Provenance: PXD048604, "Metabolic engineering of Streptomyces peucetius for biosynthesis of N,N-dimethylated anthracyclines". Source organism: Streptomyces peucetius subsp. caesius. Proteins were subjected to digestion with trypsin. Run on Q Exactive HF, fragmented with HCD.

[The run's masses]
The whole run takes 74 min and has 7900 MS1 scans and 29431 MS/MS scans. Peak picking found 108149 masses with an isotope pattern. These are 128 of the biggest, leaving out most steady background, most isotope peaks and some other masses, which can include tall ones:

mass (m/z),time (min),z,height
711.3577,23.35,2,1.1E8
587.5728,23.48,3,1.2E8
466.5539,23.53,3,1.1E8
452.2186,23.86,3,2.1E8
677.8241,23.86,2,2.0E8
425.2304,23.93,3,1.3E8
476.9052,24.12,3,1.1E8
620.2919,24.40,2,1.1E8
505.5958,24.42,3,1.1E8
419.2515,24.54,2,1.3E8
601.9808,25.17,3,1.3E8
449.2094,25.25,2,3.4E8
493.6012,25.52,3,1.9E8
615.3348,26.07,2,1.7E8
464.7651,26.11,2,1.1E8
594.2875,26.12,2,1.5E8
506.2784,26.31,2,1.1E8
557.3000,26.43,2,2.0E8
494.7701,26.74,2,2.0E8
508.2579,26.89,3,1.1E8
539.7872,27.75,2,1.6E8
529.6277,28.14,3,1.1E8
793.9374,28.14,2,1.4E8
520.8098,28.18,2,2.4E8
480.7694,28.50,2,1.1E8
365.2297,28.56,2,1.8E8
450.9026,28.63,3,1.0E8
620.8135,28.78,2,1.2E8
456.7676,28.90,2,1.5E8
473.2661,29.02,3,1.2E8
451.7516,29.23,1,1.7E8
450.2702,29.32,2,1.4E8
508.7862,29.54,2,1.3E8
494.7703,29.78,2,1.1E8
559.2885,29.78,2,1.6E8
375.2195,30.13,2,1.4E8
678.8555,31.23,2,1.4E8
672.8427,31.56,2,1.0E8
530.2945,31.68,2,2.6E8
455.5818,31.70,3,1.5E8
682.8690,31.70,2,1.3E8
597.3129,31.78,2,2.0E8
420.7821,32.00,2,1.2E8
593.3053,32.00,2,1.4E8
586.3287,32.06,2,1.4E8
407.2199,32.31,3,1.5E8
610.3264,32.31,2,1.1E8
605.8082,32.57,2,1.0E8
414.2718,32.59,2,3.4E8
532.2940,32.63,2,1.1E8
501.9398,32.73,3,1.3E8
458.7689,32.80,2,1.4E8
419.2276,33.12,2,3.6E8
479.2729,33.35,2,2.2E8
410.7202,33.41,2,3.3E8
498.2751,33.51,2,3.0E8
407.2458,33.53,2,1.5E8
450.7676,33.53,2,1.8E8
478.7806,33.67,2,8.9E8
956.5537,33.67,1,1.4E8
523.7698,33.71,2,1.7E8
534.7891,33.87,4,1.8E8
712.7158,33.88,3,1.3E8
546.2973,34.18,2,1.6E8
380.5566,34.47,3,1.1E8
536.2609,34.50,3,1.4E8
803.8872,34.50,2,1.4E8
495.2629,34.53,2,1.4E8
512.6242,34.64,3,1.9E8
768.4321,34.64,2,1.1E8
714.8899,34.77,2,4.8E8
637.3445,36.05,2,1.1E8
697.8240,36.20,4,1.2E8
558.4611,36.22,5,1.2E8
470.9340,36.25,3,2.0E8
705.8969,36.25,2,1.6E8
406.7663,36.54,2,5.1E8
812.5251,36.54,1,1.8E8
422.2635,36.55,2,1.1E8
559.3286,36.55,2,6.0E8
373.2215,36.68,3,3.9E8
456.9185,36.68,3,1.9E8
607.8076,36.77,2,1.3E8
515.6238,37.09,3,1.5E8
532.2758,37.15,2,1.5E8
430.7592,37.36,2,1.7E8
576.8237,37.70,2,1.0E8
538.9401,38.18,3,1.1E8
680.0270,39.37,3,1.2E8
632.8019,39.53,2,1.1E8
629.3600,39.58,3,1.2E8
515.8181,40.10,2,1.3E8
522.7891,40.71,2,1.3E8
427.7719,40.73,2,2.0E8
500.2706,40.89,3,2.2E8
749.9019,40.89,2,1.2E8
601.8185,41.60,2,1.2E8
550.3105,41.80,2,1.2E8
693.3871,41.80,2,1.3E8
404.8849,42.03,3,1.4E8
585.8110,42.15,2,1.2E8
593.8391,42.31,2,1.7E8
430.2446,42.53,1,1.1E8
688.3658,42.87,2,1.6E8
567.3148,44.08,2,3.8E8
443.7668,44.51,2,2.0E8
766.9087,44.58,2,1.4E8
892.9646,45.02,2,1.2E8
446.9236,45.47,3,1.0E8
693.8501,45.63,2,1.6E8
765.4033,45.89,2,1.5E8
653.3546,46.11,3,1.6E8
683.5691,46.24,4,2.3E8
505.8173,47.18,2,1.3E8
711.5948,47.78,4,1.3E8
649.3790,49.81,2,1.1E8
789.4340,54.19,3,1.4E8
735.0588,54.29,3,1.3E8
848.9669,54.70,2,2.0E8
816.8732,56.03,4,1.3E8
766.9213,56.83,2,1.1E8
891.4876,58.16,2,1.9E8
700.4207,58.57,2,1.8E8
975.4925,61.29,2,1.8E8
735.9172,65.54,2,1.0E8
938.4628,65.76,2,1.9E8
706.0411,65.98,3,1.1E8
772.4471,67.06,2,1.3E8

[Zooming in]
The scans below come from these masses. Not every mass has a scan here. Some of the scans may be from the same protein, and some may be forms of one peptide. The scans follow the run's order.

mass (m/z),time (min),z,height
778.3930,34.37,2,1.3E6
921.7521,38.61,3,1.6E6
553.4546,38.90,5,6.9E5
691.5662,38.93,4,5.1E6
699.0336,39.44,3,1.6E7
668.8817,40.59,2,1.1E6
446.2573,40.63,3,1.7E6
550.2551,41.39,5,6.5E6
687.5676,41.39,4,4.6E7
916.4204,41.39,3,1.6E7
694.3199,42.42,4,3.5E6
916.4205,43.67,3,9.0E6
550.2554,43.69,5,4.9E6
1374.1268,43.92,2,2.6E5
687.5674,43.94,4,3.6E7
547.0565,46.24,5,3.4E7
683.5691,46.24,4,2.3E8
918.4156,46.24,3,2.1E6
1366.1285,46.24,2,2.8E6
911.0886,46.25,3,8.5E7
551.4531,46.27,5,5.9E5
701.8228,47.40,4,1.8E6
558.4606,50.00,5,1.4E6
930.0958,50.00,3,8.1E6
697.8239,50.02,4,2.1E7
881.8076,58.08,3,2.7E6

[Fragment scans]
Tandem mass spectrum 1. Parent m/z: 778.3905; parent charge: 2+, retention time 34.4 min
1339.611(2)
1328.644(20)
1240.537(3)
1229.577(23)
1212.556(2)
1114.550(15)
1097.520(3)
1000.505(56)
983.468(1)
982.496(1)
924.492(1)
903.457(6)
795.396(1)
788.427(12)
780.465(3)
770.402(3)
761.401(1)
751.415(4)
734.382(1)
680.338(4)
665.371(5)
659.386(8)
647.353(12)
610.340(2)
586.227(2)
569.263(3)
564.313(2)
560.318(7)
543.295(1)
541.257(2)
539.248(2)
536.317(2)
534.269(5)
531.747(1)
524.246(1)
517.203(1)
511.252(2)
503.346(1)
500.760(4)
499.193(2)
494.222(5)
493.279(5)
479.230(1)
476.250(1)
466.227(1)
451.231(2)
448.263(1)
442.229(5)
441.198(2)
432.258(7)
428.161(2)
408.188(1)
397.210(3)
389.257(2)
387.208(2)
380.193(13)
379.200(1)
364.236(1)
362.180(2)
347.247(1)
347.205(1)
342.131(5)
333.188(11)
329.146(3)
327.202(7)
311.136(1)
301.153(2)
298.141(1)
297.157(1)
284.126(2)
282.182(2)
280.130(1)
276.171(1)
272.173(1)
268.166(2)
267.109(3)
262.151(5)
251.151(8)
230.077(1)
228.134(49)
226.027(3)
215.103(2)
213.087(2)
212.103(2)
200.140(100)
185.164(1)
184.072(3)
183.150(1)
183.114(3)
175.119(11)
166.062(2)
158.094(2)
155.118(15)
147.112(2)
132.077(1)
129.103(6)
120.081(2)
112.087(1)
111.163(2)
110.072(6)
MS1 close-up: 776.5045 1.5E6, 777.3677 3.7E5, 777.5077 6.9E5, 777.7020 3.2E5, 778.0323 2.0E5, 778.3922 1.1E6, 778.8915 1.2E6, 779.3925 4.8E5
First choice: [Carbamidomethyl]-GIVDNPDEVQVASR - 70%
Labelled peaks: 175.119 = y1 +R, 262.151 = y2 +S, 333.188 = y3 +A, 432.258 = y4 +V, 560.318 = y5 +Q, 659.386 = y6 +V, 788.427 = y7 +E, 903.457 = y8 +D, 1000.505 = y9 +P, 500.760 = y9^2, 1114.550 = y10 +N, 1229.577 = y11 +D, 1328.644 = y12 +V, 228.134 = b2 +[Carbamidomethyl]-GI, 327.202 = b3 +V, 442.229 = b4 +D, 158.094 = y1-17, 982.496 = y9-18, 1097.520 = y10-17, 1212.556 = y11-17, 539.248 = b5-17, 200.140 = a2, 212.103 = int. NP, 213.087 = int. PD, 215.103 = int. VD, 230.077 = int. DN, 329.146 = int. VDN, 342.131 = int. PDE, 441.198 = int. PDEV, 112.087 = imm R-17

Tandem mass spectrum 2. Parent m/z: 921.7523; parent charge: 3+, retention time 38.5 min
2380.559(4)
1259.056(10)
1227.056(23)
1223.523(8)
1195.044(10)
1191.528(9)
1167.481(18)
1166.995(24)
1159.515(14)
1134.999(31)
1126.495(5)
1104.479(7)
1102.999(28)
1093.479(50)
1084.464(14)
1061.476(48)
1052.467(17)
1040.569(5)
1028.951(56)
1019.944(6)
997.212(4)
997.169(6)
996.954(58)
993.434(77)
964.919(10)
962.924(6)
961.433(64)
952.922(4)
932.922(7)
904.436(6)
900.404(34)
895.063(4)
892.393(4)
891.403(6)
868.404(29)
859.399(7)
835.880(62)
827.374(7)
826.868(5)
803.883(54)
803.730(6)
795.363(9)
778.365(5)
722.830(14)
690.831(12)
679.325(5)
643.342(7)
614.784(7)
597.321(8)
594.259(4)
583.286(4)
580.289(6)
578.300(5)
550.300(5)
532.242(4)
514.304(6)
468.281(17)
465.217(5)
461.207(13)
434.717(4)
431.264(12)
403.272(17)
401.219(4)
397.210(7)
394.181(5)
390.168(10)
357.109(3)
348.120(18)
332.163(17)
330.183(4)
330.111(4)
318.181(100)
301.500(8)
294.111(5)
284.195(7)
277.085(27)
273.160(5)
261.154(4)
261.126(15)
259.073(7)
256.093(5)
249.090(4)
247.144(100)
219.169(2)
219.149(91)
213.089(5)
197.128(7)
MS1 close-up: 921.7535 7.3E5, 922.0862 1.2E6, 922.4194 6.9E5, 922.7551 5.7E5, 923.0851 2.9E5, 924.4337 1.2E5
First choice: FVALM[Oxidation]EAGEEPESEAAM[Oxidation]AAAEEHRR - 99%
Labelled peaks: 468.281 = y3 +HRR, 597.321 = y4 +E, 434.717 = y7^2 +AAE, 614.784 = y11^2, 679.325 = y12^2 +E, 722.830 = y13^2 +S, 835.880 = y15^2 +PE, 900.404 = y16^2 +E, 964.919 = y17^2 +E, 993.434 = y18^2 +G, 1028.951 = y19^2 +A, 1166.995 = y21^2 +M[Oxidation]E, 1223.523 = y22^2 +L, 1259.056 = y23^2 +A, 247.144 = b2 +FV, 318.181 = b3 +A, 431.264 = b4 +L, 578.300 = b5 +M[Oxidation], 778.365 = b7 +EA, 1093.479 = b10 +GEE, 580.289 = y4-17, 690.831 = y13-64^2, 803.883 = y15-64^2, 826.868 = y15-18^2, 827.374 = y15-17^2, 868.404 = y16-64^2, 891.403 = y16-18^2, 932.922 = y17-64^2, 961.433 = y18-64^2, 996.954 = y19-64^2, 1019.944 = y19-18^2, 1084.464 = y20-18^2, 1134.999 = y21-64^2, 1191.528 = y22-64^2, 1227.056 = y23-64^2, 514.304 = b5-64, 643.342 = b6-64, 219.149 = a2, 403.272 = a4, 249.090 = int. M[Oxidation]E-28, 259.073 = int. M[Oxidation]E-18, 261.126 = int. LM[Oxidation], 277.085 = int. M[Oxidation]E, 284.195 = int. VAL, 330.111 = int. M[Oxidation]EA-18, 332.163 = int. ALM[Oxidation], 348.120 = int. M[Oxidation]EA, 390.168 = int. LM[Oxidation]E, 461.207 = int. ALM[Oxidation]E

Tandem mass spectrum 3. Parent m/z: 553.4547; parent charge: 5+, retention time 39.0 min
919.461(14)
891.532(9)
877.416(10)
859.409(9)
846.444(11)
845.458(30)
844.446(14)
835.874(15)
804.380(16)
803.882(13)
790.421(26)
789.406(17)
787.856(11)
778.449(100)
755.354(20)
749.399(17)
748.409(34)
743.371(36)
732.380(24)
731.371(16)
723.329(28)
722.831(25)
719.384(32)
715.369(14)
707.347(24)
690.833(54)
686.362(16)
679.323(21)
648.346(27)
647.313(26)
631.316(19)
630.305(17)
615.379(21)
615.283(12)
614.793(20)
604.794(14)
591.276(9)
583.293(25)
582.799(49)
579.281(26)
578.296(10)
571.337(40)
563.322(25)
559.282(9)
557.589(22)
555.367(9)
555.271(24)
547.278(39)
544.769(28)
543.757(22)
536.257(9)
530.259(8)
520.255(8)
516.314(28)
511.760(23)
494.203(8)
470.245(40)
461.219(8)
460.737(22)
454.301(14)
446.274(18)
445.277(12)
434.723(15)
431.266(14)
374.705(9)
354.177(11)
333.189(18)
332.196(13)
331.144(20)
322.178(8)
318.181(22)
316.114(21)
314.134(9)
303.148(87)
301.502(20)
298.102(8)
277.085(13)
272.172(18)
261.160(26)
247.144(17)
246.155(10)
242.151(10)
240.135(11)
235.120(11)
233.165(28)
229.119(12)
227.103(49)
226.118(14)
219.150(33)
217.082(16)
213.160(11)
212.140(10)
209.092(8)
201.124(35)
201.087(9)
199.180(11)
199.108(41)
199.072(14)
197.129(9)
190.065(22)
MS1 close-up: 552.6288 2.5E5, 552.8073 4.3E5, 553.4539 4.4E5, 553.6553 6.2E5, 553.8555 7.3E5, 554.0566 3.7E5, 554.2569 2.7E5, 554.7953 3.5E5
The same neutral mass as scan 2, at another charge and at about the same time. Shared peaks include that scan's b3, b4, b5, y7^2, y11^2, y12^2, y13^2 and y15^2.
First choice: FVALM[Oxidation]EAGEEPESEAAM[Oxidation]AAAEEHRR - 99%
Labelled peaks: 434.723 = y7^2, 470.245 = y8^2 +A, 543.757 = y9^2 +M[Oxidation], 579.281 = y10^2 +A, 614.793 = y11^2 +A, 679.323 = y12^2 +E, 722.831 = y13^2 +S, 835.874 = y15^2 +PE, 557.589 = y15^3, 247.144 = b2 +FV, 318.181 = b3 +A, 431.266 = b4 +L, 578.296 = b5 +M[Oxidation], 707.347 = b6 +E, 511.760 = y9-64^2, 547.278 = y10-64^2, 582.799 = y11-64^2, 647.313 = y12-64^2, 690.833 = y13-64^2, 803.882 = y15-64^2, 219.150 = a2, 723.329 = y13^2 isotope, 804.380 = y15-64^2 isotope

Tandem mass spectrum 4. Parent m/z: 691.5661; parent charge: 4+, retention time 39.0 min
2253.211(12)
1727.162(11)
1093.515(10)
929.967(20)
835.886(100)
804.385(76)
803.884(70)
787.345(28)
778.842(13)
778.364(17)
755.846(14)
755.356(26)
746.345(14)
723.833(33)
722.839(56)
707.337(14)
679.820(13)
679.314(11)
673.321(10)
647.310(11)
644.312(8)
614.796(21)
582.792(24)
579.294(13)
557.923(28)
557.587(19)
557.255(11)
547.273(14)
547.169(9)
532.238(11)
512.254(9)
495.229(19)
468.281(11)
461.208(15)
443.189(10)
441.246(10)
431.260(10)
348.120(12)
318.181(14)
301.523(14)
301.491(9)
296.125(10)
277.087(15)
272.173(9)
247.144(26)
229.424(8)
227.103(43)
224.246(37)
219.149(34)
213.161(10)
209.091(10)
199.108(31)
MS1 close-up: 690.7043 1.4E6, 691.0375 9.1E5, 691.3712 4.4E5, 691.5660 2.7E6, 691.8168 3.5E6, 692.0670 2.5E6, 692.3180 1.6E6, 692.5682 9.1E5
Same neutral mass as scan 2, in a different charge state and at about the same time. Recurring here: scan 2's b2, b3, b4, y3, y11^2, y12^2, y13^2 and y15^2.
First choice: FVALM[Oxidation]EAGEEPESEAAM[Oxidation]AAAEEHRR - 90%
Labelled peaks: 468.281 = y3 +HRR, 614.796 = y11^2, 679.314 = y12^2 +E, 722.839 = y13^2 +S, 787.345 = y14^2 +E, 835.886 = y15^2 +P, 557.587 = y15^3, 247.144 = b2 +FV, 318.181 = b3 +A, 431.260 = b4 +L, 707.337 = b6 +M[Oxidation]E, 582.792 = y11-64^2, 755.356 = y14-64^2, 778.364 = y14-18^2, 778.842 = y14-17^2, 803.884 = y15-64^2, 219.149 = a2, 348.120 = int. M[Oxidation]EA, 461.208 = int. ALM[Oxidation]E, 557.923 = y15^3 isotope, 679.820 = y12^2 isotope, 804.385 = y15-64^2 isotope

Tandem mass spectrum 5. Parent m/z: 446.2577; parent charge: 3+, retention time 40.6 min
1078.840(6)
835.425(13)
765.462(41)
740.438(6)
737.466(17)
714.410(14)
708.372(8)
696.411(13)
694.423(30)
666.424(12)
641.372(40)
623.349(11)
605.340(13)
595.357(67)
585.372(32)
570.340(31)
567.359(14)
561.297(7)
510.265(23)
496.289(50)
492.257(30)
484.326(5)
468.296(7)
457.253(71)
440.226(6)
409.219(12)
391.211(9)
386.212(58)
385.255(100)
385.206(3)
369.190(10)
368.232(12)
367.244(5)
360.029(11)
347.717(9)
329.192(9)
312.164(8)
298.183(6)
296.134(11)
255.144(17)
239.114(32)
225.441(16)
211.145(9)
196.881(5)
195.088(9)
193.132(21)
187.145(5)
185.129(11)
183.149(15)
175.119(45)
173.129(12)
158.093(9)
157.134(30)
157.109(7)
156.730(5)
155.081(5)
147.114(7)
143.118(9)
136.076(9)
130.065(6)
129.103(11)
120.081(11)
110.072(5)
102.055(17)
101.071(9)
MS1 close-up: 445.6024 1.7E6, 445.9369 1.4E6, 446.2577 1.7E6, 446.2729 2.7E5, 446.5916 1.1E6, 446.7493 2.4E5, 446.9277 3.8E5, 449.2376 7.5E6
First choice: THGLTIETVPIR - 99%
Labelled peaks: 175.119 = y1 +R, 385.255 = y3 +PI, 193.132 = y3^2, 484.326 = y4 +V, 585.372 = y5 +T, 714.410 = y6 +E, 239.114 = b2 +TH, 296.134 = b3 +G, 409.219 = b4 +L, 510.265 = b5 +T, 623.349 = b6 +I, 157.109 = y1-18, 158.093 = y1-17, 368.232 = y3-17, 567.359 = y5-18, 696.411 = y6-18, 391.211 = b4-18, 492.257 = b5-18, 605.340 = b6-18, 835.425 = b8-18, 102.055 = imm E, 110.072 = imm H
Likely interfering peptide: RIPEVVAIAGGPR/3 at m/z 445.60, with 329.192 = y3, 367.244 = b3, 386.212 = y4, 457.253 = y5, 496.289 = b4, 595.357 = b5, 641.372 = y7, 694.423 = b6, 740.438 = y8, 765.462 = b7

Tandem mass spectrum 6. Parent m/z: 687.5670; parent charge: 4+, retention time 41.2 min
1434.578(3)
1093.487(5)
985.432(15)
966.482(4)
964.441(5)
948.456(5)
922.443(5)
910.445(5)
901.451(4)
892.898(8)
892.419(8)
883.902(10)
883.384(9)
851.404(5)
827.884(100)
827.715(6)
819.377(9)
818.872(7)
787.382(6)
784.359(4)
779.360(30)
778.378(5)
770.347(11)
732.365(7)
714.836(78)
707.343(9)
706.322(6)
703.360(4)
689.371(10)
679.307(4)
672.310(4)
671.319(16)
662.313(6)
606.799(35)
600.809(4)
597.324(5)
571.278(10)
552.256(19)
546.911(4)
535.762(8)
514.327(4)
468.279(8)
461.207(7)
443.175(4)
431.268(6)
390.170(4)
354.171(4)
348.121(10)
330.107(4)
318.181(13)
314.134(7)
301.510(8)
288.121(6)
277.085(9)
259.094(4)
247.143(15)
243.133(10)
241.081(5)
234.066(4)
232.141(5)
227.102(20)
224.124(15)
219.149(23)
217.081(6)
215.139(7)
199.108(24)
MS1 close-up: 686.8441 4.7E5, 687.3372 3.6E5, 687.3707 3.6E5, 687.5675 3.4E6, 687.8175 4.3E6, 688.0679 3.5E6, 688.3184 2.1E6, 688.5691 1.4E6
Relative to scan 2, this peptide measures about 16.00 Da lighter. The peaks in common include that scan's b2, b3, b4, b7, b10, y3 and y4. Shifted by that mass, divided by the ion's charge: scan 2's y11^2 to 606.799, y12^2 to 671.319, y13^2 to 714.836, y15^2 to 827.884, y18^2 to 985.432.
First choice: FVALM[Oxidation]EAGEEPESEAAMAAAEEHRR - 99%
Labelled peaks: 468.279 = y3 +HRR, 597.324 = y4 +E, 535.762 = y9^2, 571.278 = y10^2 +A, 606.799 = y11^2 +A, 671.319 = y12^2 +E, 714.836 = y13^2 +S, 779.360 = y14^2 +E, 827.884 = y15^2 +P, 552.256 = y15^3, 985.432 = y18^2 +GEE, 247.143 = b2 +FV, 318.181 = b3 +A, 431.268 = b4 +L, 707.343 = b6 +M[Oxidation]E, 778.378 = b7 +A, 964.441 = b9 +GE, 1093.487 = b10 +E, 851.404 = y7-17, 922.443 = y8-17, 662.313 = y12-18^2, 706.322 = y13-17^2, 770.347 = y14-18^2, 818.872 = y15-18^2, 819.377 = y15-17^2, 883.902 = y16-17^2, 219.149 = a2, 199.108 = int. EP-28, 217.081 = int. ES, 227.102 = int. EP, 241.081 = int. EE-18, 259.094 = int. EE, 277.085 = int. M[Oxidation]E, 288.121 = int. SEA, 314.134 = int. PES, 348.121 = int. M[Oxidation]EA, 390.170 = int. LM[Oxidation]E, 443.175 = int. EPES, 461.207 = int. ALM[Oxidation]E

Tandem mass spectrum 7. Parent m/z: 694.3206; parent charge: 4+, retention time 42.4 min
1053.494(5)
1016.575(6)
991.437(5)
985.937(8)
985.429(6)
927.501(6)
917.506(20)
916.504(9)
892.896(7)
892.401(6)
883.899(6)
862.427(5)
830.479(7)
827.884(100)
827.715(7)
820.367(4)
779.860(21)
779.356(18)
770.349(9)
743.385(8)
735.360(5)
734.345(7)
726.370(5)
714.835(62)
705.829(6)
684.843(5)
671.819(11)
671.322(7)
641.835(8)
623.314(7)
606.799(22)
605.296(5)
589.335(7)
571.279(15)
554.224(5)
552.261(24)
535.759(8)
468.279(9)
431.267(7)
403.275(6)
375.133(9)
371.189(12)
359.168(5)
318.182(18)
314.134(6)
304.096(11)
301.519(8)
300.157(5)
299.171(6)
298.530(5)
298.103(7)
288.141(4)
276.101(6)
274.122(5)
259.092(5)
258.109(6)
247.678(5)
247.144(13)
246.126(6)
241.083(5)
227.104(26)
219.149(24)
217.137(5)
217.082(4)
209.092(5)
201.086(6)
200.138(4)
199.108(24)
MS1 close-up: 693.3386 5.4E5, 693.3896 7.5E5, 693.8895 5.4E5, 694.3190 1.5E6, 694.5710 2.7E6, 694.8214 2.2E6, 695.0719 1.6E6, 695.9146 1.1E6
First choice: unassigned

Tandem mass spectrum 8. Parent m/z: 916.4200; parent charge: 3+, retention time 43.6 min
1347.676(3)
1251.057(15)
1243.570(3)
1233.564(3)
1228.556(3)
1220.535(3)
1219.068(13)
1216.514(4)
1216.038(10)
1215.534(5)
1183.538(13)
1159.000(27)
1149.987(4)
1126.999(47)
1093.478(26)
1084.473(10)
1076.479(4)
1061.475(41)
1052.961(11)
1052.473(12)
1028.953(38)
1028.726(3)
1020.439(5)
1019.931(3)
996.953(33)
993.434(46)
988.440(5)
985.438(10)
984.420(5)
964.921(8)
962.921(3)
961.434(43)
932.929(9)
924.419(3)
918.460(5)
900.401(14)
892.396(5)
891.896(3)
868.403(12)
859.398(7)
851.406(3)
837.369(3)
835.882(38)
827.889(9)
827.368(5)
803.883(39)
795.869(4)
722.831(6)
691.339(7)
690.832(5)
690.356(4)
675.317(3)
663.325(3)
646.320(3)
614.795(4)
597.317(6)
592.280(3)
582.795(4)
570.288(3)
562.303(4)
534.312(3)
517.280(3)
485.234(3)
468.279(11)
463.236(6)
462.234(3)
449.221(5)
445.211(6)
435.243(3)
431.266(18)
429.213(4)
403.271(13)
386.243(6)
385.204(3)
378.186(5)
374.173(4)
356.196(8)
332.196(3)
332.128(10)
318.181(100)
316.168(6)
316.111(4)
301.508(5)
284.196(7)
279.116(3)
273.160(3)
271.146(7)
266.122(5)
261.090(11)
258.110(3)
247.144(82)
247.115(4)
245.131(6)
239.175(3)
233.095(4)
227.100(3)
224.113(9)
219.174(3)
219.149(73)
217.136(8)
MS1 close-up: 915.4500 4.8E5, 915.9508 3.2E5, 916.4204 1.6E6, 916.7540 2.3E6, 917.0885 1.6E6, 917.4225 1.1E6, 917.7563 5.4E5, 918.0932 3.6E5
Same neutral mass as scan 6, at another charge, but 2 min later. A modification may sit on another residue here, which would move the fragments between the two sites. Recurring here: that scan's b2, b3, b4, y3 and y4.
First choice: FVALMEAGEEPESEAAM[Oxidation]AAAEEHRR - 99%
Labelled peaks: 468.279 = y3 +HRR, 597.317 = y4 +E, 614.795 = y11^2, 722.831 = y13^2 +SE, 835.882 = y15^2 +PE, 900.401 = y16^2 +E, 964.921 = y17^2 +E, 993.434 = y18^2 +G, 1028.953 = y19^2 +A, 1093.478 = y20^2 +E, 1159.000 = y21^2 +M, 1215.534 = y22^2 +L, 1251.057 = y23^2 +A, 247.144 = b2 +FV, 318.181 = b3 +A, 431.266 = b4 +L, 562.303 = b5 +M, 691.339 = b6 +E, 851.406 = y7-17, 582.795 = y11-64^2, 690.832 = y13-64^2, 803.883 = y15-64^2, 827.368 = y15-17^2, 868.403 = y16-64^2, 891.896 = y16-17^2, 932.929 = y17-64^2, 961.434 = y18-64^2, 984.420 = y18-18^2, 996.953 = y19-64^2, 1020.439 = y19-17^2, 1061.475 = y20-64^2, 1084.473 = y20-18^2, 1126.999 = y21-64^2, 1149.987 = y21-18^2, 1183.538 = y22-64^2, 219.149 = a2, 403.271 = a4, 534.312 = a5, 217.136 = int. LM-28, 227.100 = int. EP, 233.095 = int. ME-28, 245.131 = int. LM, 258.110 = int. EAG, 261.090 = int. ME, 284.196 = int. VAL, 316.111 = int. GEE, 316.168 = int. ALM, 332.128 = int. MEA, 374.173 = int. LME, 445.211 = int. ALME, 892.396 = y16-17^2 isotope, 1216.038 = y22^2 isotope

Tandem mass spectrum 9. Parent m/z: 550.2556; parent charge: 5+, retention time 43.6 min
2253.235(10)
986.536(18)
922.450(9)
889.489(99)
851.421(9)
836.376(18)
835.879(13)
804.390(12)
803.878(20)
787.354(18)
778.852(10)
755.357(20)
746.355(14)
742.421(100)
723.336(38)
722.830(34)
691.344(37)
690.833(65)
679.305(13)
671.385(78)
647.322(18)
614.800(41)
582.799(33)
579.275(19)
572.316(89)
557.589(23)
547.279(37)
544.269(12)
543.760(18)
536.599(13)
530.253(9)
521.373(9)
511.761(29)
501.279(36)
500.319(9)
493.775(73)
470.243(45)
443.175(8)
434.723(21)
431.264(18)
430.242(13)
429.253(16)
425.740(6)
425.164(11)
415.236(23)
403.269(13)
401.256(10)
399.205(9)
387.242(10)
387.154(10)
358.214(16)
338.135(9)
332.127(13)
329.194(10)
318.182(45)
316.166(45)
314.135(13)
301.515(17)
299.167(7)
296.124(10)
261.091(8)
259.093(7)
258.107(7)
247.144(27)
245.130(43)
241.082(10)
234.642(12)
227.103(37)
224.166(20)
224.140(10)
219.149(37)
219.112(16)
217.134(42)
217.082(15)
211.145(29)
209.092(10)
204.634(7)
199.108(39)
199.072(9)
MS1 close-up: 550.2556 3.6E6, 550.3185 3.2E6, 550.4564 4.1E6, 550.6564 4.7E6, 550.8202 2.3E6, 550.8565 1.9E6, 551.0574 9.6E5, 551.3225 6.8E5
Same neutral mass as scan 6, at another charge, but 2 min later. A modification may sit on another residue here, which would move the fragments between the two sites. Recurring here: that scan's b2, b3 and b4.
First choice: FVALMEAGEEPESEAAM[Oxidation]AAAEEHRR - 99%
Labelled peaks: 234.642 = y3^2 +HRR, 299.167 = y4^2 +E, 399.205 = y6^2 +AE, 434.723 = y7^2 +A, 470.243 = y8^2 +A, 543.760 = y9^2 +M[Oxidation], 579.275 = y10^2 +A, 614.800 = y11^2 +A, 679.305 = y12^2 +E, 722.830 = y13^2 +S, 787.354 = y14^2 +E, 835.879 = y15^2 +P, 557.589 = y15^3, 247.144 = b2 +FV, 318.182 = b3 +A, 431.264 = b4 +L, 691.344 = b6 +ME, 851.421 = y7-17, 922.450 = y8-17, 511.761 = y9-64^2, 547.279 = y10-64^2, 582.799 = y11-64^2, 647.322 = y12-64^2, 690.833 = y13-64^2, 755.357 = y14-64^2, 778.852 = y14-17^2, 803.878 = y15-64^2, 219.149 = a2, 403.269 = a4, 258.107 = int. EAG, 296.124 = int. PES-18, 314.135 = int. PES, 316.166 = int. ALM, 332.127 = int. MEA, 387.154 = int. EAGE, 415.236 = int. VALM, 443.175 = int. EPES, 723.336 = y13^2 isotope, 836.376 = y15^2 isotope
Likely interfering peptide: LPFAVAATGPR/2 at m/z 550.32, with 211.145 = b2, 329.194 = y3, 358.214 = b3, 430.242 = y4, 501.279 = y5, 572.316 = y6, 671.385 = y7, 742.421 = y8, 889.489 = y9, 986.536 = y10

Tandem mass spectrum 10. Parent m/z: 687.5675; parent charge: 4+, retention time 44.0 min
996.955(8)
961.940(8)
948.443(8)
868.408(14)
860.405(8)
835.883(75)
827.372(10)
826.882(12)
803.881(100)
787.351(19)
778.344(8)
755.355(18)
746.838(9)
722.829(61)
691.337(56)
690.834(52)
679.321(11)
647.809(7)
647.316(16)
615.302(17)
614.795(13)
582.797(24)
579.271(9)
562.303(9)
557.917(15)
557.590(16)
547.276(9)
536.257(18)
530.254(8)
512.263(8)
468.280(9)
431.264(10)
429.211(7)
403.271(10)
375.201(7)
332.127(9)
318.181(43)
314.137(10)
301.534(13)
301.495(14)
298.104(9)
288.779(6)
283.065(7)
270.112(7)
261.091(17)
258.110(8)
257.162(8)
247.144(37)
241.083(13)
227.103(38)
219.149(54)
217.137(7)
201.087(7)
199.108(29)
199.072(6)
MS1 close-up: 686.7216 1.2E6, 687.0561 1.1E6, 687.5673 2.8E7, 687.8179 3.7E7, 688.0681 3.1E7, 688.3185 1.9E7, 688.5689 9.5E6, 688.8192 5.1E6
The same neutral mass as scan 9, at another charge and at about the same time. Shared peaks include scan 9's b6, y10^2, y11^2, y12^2, y13^2, y14^2, y15^2 and y15^3.
First choice: FVALMEAGEEPESEAAM[Oxidation]AAAEEHRR - 99%
Labelled peaks: 468.280 = y3 +HRR, 579.271 = y10^2, 614.795 = y11^2 +A, 679.321 = y12^2 +E, 722.829 = y13^2 +S, 787.351 = y14^2 +E, 835.883 = y15^2 +P, 557.590 = y15^3, 247.144 = b2 +FV, 318.181 = b3 +A, 431.264 = b4 +L, 562.303 = b5 +M, 691.337 = b6 +E, 948.443 = b9 +AGE, 547.276 = y10-64^2, 582.797 = y11-64^2, 647.316 = y12-64^2, 690.834 = y13-64^2, 755.355 = y14-64^2, 778.344 = y14-18^2, 803.881 = y15-64^2, 826.882 = y15-18^2, 827.372 = y15-17^2, 219.149 = a2, 403.271 = a4, 199.108 = int. EP-28, 201.087 = int. EA, 227.103 = int. EP, 258.110 = int. EAG, 261.091 = int. ME, 314.137 = int. PES, 332.127 = int. MEA, 615.302 = y11^2 isotope

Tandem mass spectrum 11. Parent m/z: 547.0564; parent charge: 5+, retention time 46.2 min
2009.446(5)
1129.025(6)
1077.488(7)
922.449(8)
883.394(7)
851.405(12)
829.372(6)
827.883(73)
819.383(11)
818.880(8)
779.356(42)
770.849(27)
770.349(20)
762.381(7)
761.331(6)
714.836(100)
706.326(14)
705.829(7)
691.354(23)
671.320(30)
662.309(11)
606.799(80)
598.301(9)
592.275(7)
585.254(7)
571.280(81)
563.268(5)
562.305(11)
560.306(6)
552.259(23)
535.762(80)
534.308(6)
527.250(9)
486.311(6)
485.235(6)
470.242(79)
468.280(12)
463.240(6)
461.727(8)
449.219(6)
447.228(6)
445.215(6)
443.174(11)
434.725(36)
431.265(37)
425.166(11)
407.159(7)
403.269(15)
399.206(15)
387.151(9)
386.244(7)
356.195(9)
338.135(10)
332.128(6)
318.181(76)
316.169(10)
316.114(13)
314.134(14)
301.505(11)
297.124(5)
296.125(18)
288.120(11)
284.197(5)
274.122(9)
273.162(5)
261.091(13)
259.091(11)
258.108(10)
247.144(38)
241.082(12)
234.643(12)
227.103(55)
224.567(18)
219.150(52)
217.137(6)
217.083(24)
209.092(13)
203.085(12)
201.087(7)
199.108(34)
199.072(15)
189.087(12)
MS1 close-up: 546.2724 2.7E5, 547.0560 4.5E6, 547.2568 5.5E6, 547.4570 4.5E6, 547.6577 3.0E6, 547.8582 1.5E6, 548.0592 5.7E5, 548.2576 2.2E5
Against scan 8, this peptide measures about 15.99 Da lighter. Recurring here: that scan's b2, b3, b4, b5, b6 and y3. Shifted by that mass, divided by the ion's charge: that scan's y11^2 to 606.799, y13^2 to 714.836, y15^2 to 827.883.
First choice: FVALMEAGEEPESEAAMAAAEEHRR - 99%
Labelled peaks: 468.280 = y3 +HRR, 234.643 = y3^2, 399.206 = y6^2 +AEE, 434.725 = y7^2 +A, 470.242 = y8^2 +A, 535.762 = y9^2 +M, 571.280 = y10^2 +A, 606.799 = y11^2 +A, 671.320 = y12^2 +E, 714.836 = y13^2 +S, 779.356 = y14^2 +E, 827.883 = y15^2 +P, 552.259 = y15^3, 247.144 = b2 +FV, 318.181 = b3 +A, 431.265 = b4 +L, 562.305 = b5 +M, 691.354 = b6 +E, 762.381 = b7 +A, 1077.488 = b10 +GEE, 851.405 = y7-17, 922.449 = y8-17, 461.727 = y8-17^2, 527.250 = y9-17^2, 662.309 = y12-18^2, 705.829 = y13-18^2, 706.326 = y13-17^2, 770.349 = y14-18^2, 770.849 = y14-17^2, 818.880 = y15-18^2, 883.394 = y16-18^2, 219.150 = a2, 403.269 = a4, 534.308 = a5, 189.087 = int. ES-28, 199.072 = int. ES-18, 199.108 = int. EP-28, 201.087 = int. EA, 203.085 = int. AM, 209.092 = int. EP-18, 217.083 = int. ES, 227.103 = int. EP, 241.082 = int. EE-18, 258.108 = int. EAG, 259.091 = int. EE, 261.091 = int. ME, 274.122 = int. AAM, 284.197 = int. VAL, 288.120 = int. SEA, 296.125 = int. PES-18, 314.134 = int. PES, 316.114 = int. GEE, 316.169 = int. ALM, 332.128 = int. MEA, 387.151 = int. EAGE, 443.174 = int. EPES, 585.254 = int. PESEAA, 819.383 = y15-18^2 isotope

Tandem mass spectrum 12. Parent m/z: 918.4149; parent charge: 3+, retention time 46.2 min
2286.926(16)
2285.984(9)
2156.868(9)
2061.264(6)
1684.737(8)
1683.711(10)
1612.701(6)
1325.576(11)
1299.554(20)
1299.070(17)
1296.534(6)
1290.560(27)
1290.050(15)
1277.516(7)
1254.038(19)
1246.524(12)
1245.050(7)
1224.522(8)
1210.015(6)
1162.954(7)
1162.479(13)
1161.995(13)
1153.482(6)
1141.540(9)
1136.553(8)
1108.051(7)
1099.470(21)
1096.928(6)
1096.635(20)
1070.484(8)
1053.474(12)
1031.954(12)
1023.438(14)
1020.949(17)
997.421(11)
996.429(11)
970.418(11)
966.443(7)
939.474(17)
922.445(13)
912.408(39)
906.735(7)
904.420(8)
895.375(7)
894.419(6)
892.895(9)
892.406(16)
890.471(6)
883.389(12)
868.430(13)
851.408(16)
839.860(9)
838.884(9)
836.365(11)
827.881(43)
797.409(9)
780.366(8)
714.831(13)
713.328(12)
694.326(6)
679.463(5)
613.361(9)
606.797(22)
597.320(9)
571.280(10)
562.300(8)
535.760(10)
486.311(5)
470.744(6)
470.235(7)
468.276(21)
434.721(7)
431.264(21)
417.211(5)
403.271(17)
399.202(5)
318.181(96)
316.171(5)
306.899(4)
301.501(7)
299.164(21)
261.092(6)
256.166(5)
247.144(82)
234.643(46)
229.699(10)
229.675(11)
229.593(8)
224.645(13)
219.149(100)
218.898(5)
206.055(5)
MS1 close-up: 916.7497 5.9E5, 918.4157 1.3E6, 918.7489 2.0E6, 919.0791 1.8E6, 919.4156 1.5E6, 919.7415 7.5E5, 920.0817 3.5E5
Relative to scan 11, the neutral mass is about 21.98 Da heavier. Recurring here: scan 11's y6^2, y7^2, y8^2, y9^2, y10^2, y11^2, y13^2 and y15^2. Moved by the same mass: scan 11's b10 to 1099.470.
First choice: FVALMEAGEEPESEAAMAAAEEHRR and a sodium ion in place of a proton (+21.982 Da), position not fixed by the fragments - 90%
Labelled peaks: 468.276 = y3 +HRR, 234.643 = y3^2, 597.320 = y4 +E, 299.164 = y4^2, 797.409 = y6 +AE, 399.202 = y6^2, 868.430 = y7 +A, 434.721 = y7^2, 939.474 = y8 +A, 470.235 = y8^2, 535.760 = y9^2 +M, 1141.540 = y10 +A, 571.280 = y10^2, 606.797 = y11^2 +A, 714.831 = y13^2 +SE, 827.881 = y15^2 +PE, 892.406 = y16^2 +E, 996.429 = y18^2 +GE[Cation:Na], 1031.954 = y19^2 +A, 1161.995 = y21^2 +ME, 1254.038 = y23^2 +AL, 836.365 = y23^3, 247.144 = b2 +FV, 318.181 = b3 +A, 431.264 = b4 +L, 562.300 = b5 +M, 970.418 = b9, 1099.470 = b10 +E, 1325.576 = b12 +PE, 1612.701 = b15 +SEA, 1683.711 = b16 +A, 2285.984 = b22, 1290.050 = b24^2 +HR, 780.366 = y6-17, 851.408 = y7-17, 922.445 = y8-17, 1053.474 = y9-17, 883.389 = y16-18^2, 1023.438 = y19-17^2, 1153.482 = y21-17^2, 1210.015 = y22-17^2, 1245.050 = y23-18^2, 219.149 = a2, 403.271 = a4, 912.408 = precursor-18^3, 261.092 = int. ME, 316.171 = int. ALM, 1290.560 = b24^2 isotope

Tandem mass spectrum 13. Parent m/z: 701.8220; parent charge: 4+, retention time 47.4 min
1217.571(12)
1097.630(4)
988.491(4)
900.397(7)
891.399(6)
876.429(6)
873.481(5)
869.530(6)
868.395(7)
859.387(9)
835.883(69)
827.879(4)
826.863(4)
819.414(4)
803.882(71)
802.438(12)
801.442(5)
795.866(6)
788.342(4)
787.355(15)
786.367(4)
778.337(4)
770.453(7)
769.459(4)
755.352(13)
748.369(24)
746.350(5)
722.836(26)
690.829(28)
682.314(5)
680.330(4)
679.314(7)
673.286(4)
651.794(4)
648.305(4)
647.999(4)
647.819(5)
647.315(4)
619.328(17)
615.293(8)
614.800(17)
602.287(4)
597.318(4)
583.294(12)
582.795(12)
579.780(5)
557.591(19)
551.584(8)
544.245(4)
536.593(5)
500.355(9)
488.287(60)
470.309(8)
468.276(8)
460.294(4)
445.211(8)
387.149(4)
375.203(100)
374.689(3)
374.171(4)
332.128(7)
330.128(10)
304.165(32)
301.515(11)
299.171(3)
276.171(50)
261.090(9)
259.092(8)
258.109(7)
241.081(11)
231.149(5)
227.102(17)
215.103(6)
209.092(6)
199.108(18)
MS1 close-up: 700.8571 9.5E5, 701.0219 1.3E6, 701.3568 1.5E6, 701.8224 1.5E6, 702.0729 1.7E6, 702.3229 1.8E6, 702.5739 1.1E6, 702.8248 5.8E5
Against scan 3, the neutral mass is about 41.02 Da heavier. Shared peaks include scan 3's y11^2, y12^2, y13^2, y15^2 and y15^3. Shifted by that mass: that scan's b5 to 619.328, b6 to 748.369.
First choice: [Carbamidomethyl]-FVALMEAGEEPESEAAM[Oxidation]AAAEEHRR - 75%
Labelled peaks: 468.276 = y3 +HRR, 597.318 = y4 +E, 614.800 = y11^2, 679.314 = y12^2 +E, 722.836 = y13^2 +S, 787.355 = y14^2 +E, 835.883 = y15^2 +P, 557.591 = y15^3, 900.397 = y16^2 +E, 304.165 = b2 +[Carbamidomethyl]-FV, 375.203 = b3 +A, 488.287 = b4 +L, 619.328 = b5 +M, 748.369 = b6 +E, 819.414 = b7 +A, 876.429 = b8 +G, 582.795 = y11-64^2, 647.315 = y12-64^2, 755.352 = y14-64^2, 803.882 = y15-64^2, 891.399 = y16-18^2, 276.171 = a2, 460.294 = a4, 199.108 = int. EP-28, 209.092 = int. EP-18, 227.102 = int. EP, 241.081 = int. EE-18, 258.109 = int. EAG, 259.092 = int. EE, 261.090 = int. ME, 330.128 = int. AEE, 332.128 = int. MEA, 374.171 = int. LME, 387.149 = int. EAGE, 445.211 = int. ALME, 583.294 = y11-64^2 isotope, 647.819 = y12-64^2 isotope

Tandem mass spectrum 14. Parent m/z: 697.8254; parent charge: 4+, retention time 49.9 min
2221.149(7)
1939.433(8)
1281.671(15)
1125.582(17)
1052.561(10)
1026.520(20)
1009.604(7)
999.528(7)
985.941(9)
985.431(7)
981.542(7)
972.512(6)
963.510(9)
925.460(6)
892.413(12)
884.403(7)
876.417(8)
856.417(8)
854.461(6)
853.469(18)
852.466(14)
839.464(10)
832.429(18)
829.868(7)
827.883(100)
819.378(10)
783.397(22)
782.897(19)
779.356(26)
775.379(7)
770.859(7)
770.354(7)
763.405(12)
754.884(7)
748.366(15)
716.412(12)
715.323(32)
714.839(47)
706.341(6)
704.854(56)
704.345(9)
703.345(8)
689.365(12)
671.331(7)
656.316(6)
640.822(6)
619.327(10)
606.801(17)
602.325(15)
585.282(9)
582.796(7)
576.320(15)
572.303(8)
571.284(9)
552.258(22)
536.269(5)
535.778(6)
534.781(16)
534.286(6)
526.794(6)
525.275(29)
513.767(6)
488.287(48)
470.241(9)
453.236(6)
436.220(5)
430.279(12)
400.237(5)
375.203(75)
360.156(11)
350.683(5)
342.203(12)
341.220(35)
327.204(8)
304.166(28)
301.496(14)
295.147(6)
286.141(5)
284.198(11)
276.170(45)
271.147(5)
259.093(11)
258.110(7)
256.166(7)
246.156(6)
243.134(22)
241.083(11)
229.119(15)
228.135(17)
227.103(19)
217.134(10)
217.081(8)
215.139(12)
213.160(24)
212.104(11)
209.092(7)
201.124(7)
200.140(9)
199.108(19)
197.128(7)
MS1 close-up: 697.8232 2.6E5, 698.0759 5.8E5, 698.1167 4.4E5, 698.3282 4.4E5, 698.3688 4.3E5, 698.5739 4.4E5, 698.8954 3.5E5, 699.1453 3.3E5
Relative to scan 11, the neutral mass is about 57.03 Da heavier. Shared peaks include that scan's y8^2, y10^2, y11^2, y12^2, y13^2, y14^2, y15^2 and y15^3. Shifted by that mass: scan 11's b2 to 304.166, b3 to 375.203, b4 to 488.287, b5 to 619.327, b6 to 748.366.
First choice: [Carbamidomethyl]-FVALMEAGEEPESEAAMAAAEEHRR - 75%
Labelled peaks: 470.241 = y8^2, 571.284 = y10^2 +AM, 606.801 = y11^2 +A, 671.331 = y12^2 +E, 714.839 = y13^2 +S, 779.356 = y14^2 +E, 827.883 = y15^2 +P, 552.258 = y15^3, 892.413 = y16^2 +E, 985.431 = y18^2 +GE, 304.166 = b2 +[Carbamidomethyl]-FV, 375.203 = b3 +A, 488.287 = b4 +L, 619.327 = b5 +M, 748.366 = b6 +E, 876.417 = b8 +AG, 770.354 = y14-18^2, 819.378 = y15-17^2, 276.170 = a2, 258.110 = int. EAG, 284.198 = int. VAL, 770.859 = y14-18^2 isotope, 985.941 = y18^2 isotope

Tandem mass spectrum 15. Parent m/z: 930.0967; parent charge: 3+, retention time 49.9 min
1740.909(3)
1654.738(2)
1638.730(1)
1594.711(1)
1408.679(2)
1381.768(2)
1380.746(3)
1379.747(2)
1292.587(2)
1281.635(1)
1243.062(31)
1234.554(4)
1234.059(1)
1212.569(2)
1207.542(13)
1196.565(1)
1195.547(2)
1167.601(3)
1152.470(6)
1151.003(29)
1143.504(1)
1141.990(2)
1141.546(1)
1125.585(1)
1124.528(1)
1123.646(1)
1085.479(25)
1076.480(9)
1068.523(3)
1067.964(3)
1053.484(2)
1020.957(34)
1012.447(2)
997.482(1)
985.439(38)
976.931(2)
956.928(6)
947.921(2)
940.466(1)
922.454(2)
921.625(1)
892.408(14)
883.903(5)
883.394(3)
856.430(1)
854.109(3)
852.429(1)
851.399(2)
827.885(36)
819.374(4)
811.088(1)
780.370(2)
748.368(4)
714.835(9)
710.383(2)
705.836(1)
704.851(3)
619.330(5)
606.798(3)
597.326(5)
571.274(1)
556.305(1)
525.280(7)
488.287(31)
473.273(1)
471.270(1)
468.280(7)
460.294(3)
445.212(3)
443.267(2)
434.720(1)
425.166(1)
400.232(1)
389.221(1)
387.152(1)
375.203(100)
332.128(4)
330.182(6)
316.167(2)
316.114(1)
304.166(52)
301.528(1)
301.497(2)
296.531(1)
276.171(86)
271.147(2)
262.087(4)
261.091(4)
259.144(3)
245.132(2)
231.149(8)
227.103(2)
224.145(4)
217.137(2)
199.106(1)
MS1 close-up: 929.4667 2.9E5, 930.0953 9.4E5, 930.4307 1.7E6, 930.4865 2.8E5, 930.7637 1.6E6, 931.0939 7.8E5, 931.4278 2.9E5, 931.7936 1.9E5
Compared with scan 11, this peptide measures about 57.02 Da heavier. The peaks in common include that scan's y3, y7^2, y10^2, y11^2, y13^2 and y15^2. Moved by the same mass: scan 11's b2 to 304.166, b3 to 375.203, b4 to 488.287, b5 to 619.330, b6 to 748.368.
First choice: [Carbamidomethyl]-FVALMEAGEEPESEAAMAAAEEHRR - 90%
Labelled peaks: 468.280 = y3 +HRR, 597.326 = y4 +E, 434.720 = y7^2 +AAE, 1141.546 = y10 +AMA, 571.274 = y10^2, 606.798 = y11^2 +A, 714.835 = y13^2 +SE, 1654.738 = y15 +PE, 827.885 = y15^2, 892.408 = y16^2 +E, 956.928 = y17^2 +E, 985.439 = y18^2 +G, 1020.957 = y19^2 +A, 1085.479 = y20^2 +E, 1151.003 = y21^2 +M, 1207.542 = y22^2 +L, 1243.062 = y23^2 +A, 1292.587 = y24^2 +V, 304.166 = b2 +[Carbamidomethyl]-FV, 375.203 = b3 +A, 488.287 = b4 +L, 619.330 = b5 +M, 748.368 = b6 +E, 780.370 = y6-17, 851.399 = y7-17, 922.454 = y8-17, 1053.484 = y9-17, 1124.528 = y10-17, 1195.547 = y11-17, 705.836 = y13-18^2, 819.374 = y15-17^2, 883.394 = y16-18^2, 883.903 = y16-17^2, 947.921 = y17-18^2, 976.931 = y18-17^2, 1012.447 = y19-17^2, 1076.480 = y20-18^2, 1141.990 = y21-18^2, 1234.059 = y23-18^2, 1234.554 = y23-17^2, 276.171 = a2, 460.294 = a4, 199.106 = int. EP-28, 217.137 = int. LM-28, 227.103 = int. EP, 245.132 = int. LM, 261.091 = int. ME, 316.114 = int. GEE, 316.167 = int. ALM, 332.128 = int. MEA, 387.152 = int. EAGE, 445.212 = int. ALME

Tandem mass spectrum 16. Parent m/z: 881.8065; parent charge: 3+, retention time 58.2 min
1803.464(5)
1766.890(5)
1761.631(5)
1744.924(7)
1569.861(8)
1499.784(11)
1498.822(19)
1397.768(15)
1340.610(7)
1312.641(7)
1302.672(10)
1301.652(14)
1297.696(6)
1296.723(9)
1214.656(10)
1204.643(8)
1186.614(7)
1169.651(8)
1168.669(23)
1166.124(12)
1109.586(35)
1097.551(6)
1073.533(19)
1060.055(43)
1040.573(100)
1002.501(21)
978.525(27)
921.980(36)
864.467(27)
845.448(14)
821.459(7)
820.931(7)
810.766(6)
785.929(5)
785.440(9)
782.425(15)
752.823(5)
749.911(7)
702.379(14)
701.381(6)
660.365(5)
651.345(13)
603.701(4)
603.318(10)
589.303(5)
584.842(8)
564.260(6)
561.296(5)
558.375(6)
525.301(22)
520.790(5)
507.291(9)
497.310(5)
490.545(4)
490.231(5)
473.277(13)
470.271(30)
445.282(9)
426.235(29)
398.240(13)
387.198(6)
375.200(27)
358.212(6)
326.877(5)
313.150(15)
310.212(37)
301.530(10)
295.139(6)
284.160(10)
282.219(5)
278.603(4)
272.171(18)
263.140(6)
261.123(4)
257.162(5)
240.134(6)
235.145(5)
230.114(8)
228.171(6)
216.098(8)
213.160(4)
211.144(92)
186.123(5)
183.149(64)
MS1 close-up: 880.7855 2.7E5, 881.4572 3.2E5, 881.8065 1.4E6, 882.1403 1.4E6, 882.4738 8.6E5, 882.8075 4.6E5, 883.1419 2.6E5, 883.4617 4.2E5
First choice: SGAPLVYLDSAATTQKPLQVLDAER - 99%
Labelled peaks: 375.200 = y3 +AER, 490.231 = y4 +D, 603.318 = y5 +L, 702.379 = y6 +V, 1040.573 = y9 +PLQ, 520.790 = y9^2, 1168.669 = y10 +K, 584.842 = y10^2, 1296.723 = y11 +Q, 1397.768 = y12 +T, 1498.822 = y13 +T, 749.911 = y13^2, 1569.861 = y14 +A, 785.440 = y14^2, 864.467 = y16^2 +SA, 921.980 = y17^2 +D, 978.525 = y18^2 +L, 1060.055 = y19^2 +Y, 1109.586 = y20^2 +V, 1166.124 = y21^2 +L, 1214.656 = y22^2 +P, 216.098 = b3 +SGA, 313.150 = b4 +P, 426.235 = b5 +L, 525.301 = b6 +V, 295.139 = b4-18, 507.291 = b6-18, 398.240 = a5, 497.310 = a6, 183.149 = int. PL-28, 211.144 = int. PL, 213.160 = int. LV, 230.114 = int. TQ, 235.145 = int. VY-28, 257.162 = int. QK, 263.140 = int. VY, 310.212 = int. PLV, 473.277 = int. PLVY

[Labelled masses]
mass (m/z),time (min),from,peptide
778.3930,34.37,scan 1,[Carbamidomethyl]-GIVDNPDEVQVASR (uncertain)
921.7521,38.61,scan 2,FVALM[Oxidation]EAGEEPESEAAM[Oxidation]AAAEEHRR
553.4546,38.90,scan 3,FVALM[Oxidation]EAGEEPESEAAM[Oxidation]AAAEEHRR
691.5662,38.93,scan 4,FVALM[Oxidation]EAGEEPESEAAM[Oxidation]AAAEEHRR
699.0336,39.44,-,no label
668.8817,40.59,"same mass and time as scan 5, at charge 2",THGLTIETVPIR
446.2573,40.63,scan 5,THGLTIETVPIR
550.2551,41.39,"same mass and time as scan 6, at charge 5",FVALM[Oxidation]EAGEEPESEAAMAAAEEHRR
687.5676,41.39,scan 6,FVALM[Oxidation]EAGEEPESEAAMAAAEEHRR
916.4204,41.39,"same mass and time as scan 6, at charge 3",FVALM[Oxidation]EAGEEPESEAAMAAAEEHRR
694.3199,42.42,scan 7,no label
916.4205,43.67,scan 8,FVALMEAGEEPESEAAM[Oxidation]AAAEEHRR
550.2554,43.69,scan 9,FVALMEAGEEPESEAAM[Oxidation]AAAEEHRR
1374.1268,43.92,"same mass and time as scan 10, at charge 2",FVALMEAGEEPESEAAM[Oxidation]AAAEEHRR
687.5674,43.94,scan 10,FVALMEAGEEPESEAAM[Oxidation]AAAEEHRR
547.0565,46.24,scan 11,FVALMEAGEEPESEAAMAAAEEHRR
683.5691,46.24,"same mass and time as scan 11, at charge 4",FVALMEAGEEPESEAAMAAAEEHRR
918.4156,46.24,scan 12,"FVALMEAGEEPESEAAMAAAEEHRR and a sodium ion in place of a proton (+21.982 Da), position not fixed by the fragments"
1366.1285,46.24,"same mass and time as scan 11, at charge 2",FVALMEAGEEPESEAAMAAAEEHRR
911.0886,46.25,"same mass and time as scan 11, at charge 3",FVALMEAGEEPESEAAMAAAEEHRR
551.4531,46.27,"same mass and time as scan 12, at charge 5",FVALMEAGEEPESEAAMAAAEEHRR with a sodium ion in place of a proton (+21.982 Da); the site is not settled
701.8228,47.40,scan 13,[Carbamidomethyl]-FVALMEAGEEPESEAAM[Oxidation]AAAEEHRR (uncertain)
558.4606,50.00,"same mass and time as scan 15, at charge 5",[Carbamidomethyl]-FVALMEAGEEPESEAAMAAAEEHRR
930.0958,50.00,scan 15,[Carbamidomethyl]-FVALMEAGEEPESEAAMAAAEEHRR
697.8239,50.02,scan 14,[Carbamidomethyl]-FVALMEAGEEPESEAAMAAAEEHRR (uncertain)
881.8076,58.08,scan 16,SGAPLVYLDSAATTQKPLQVLDAER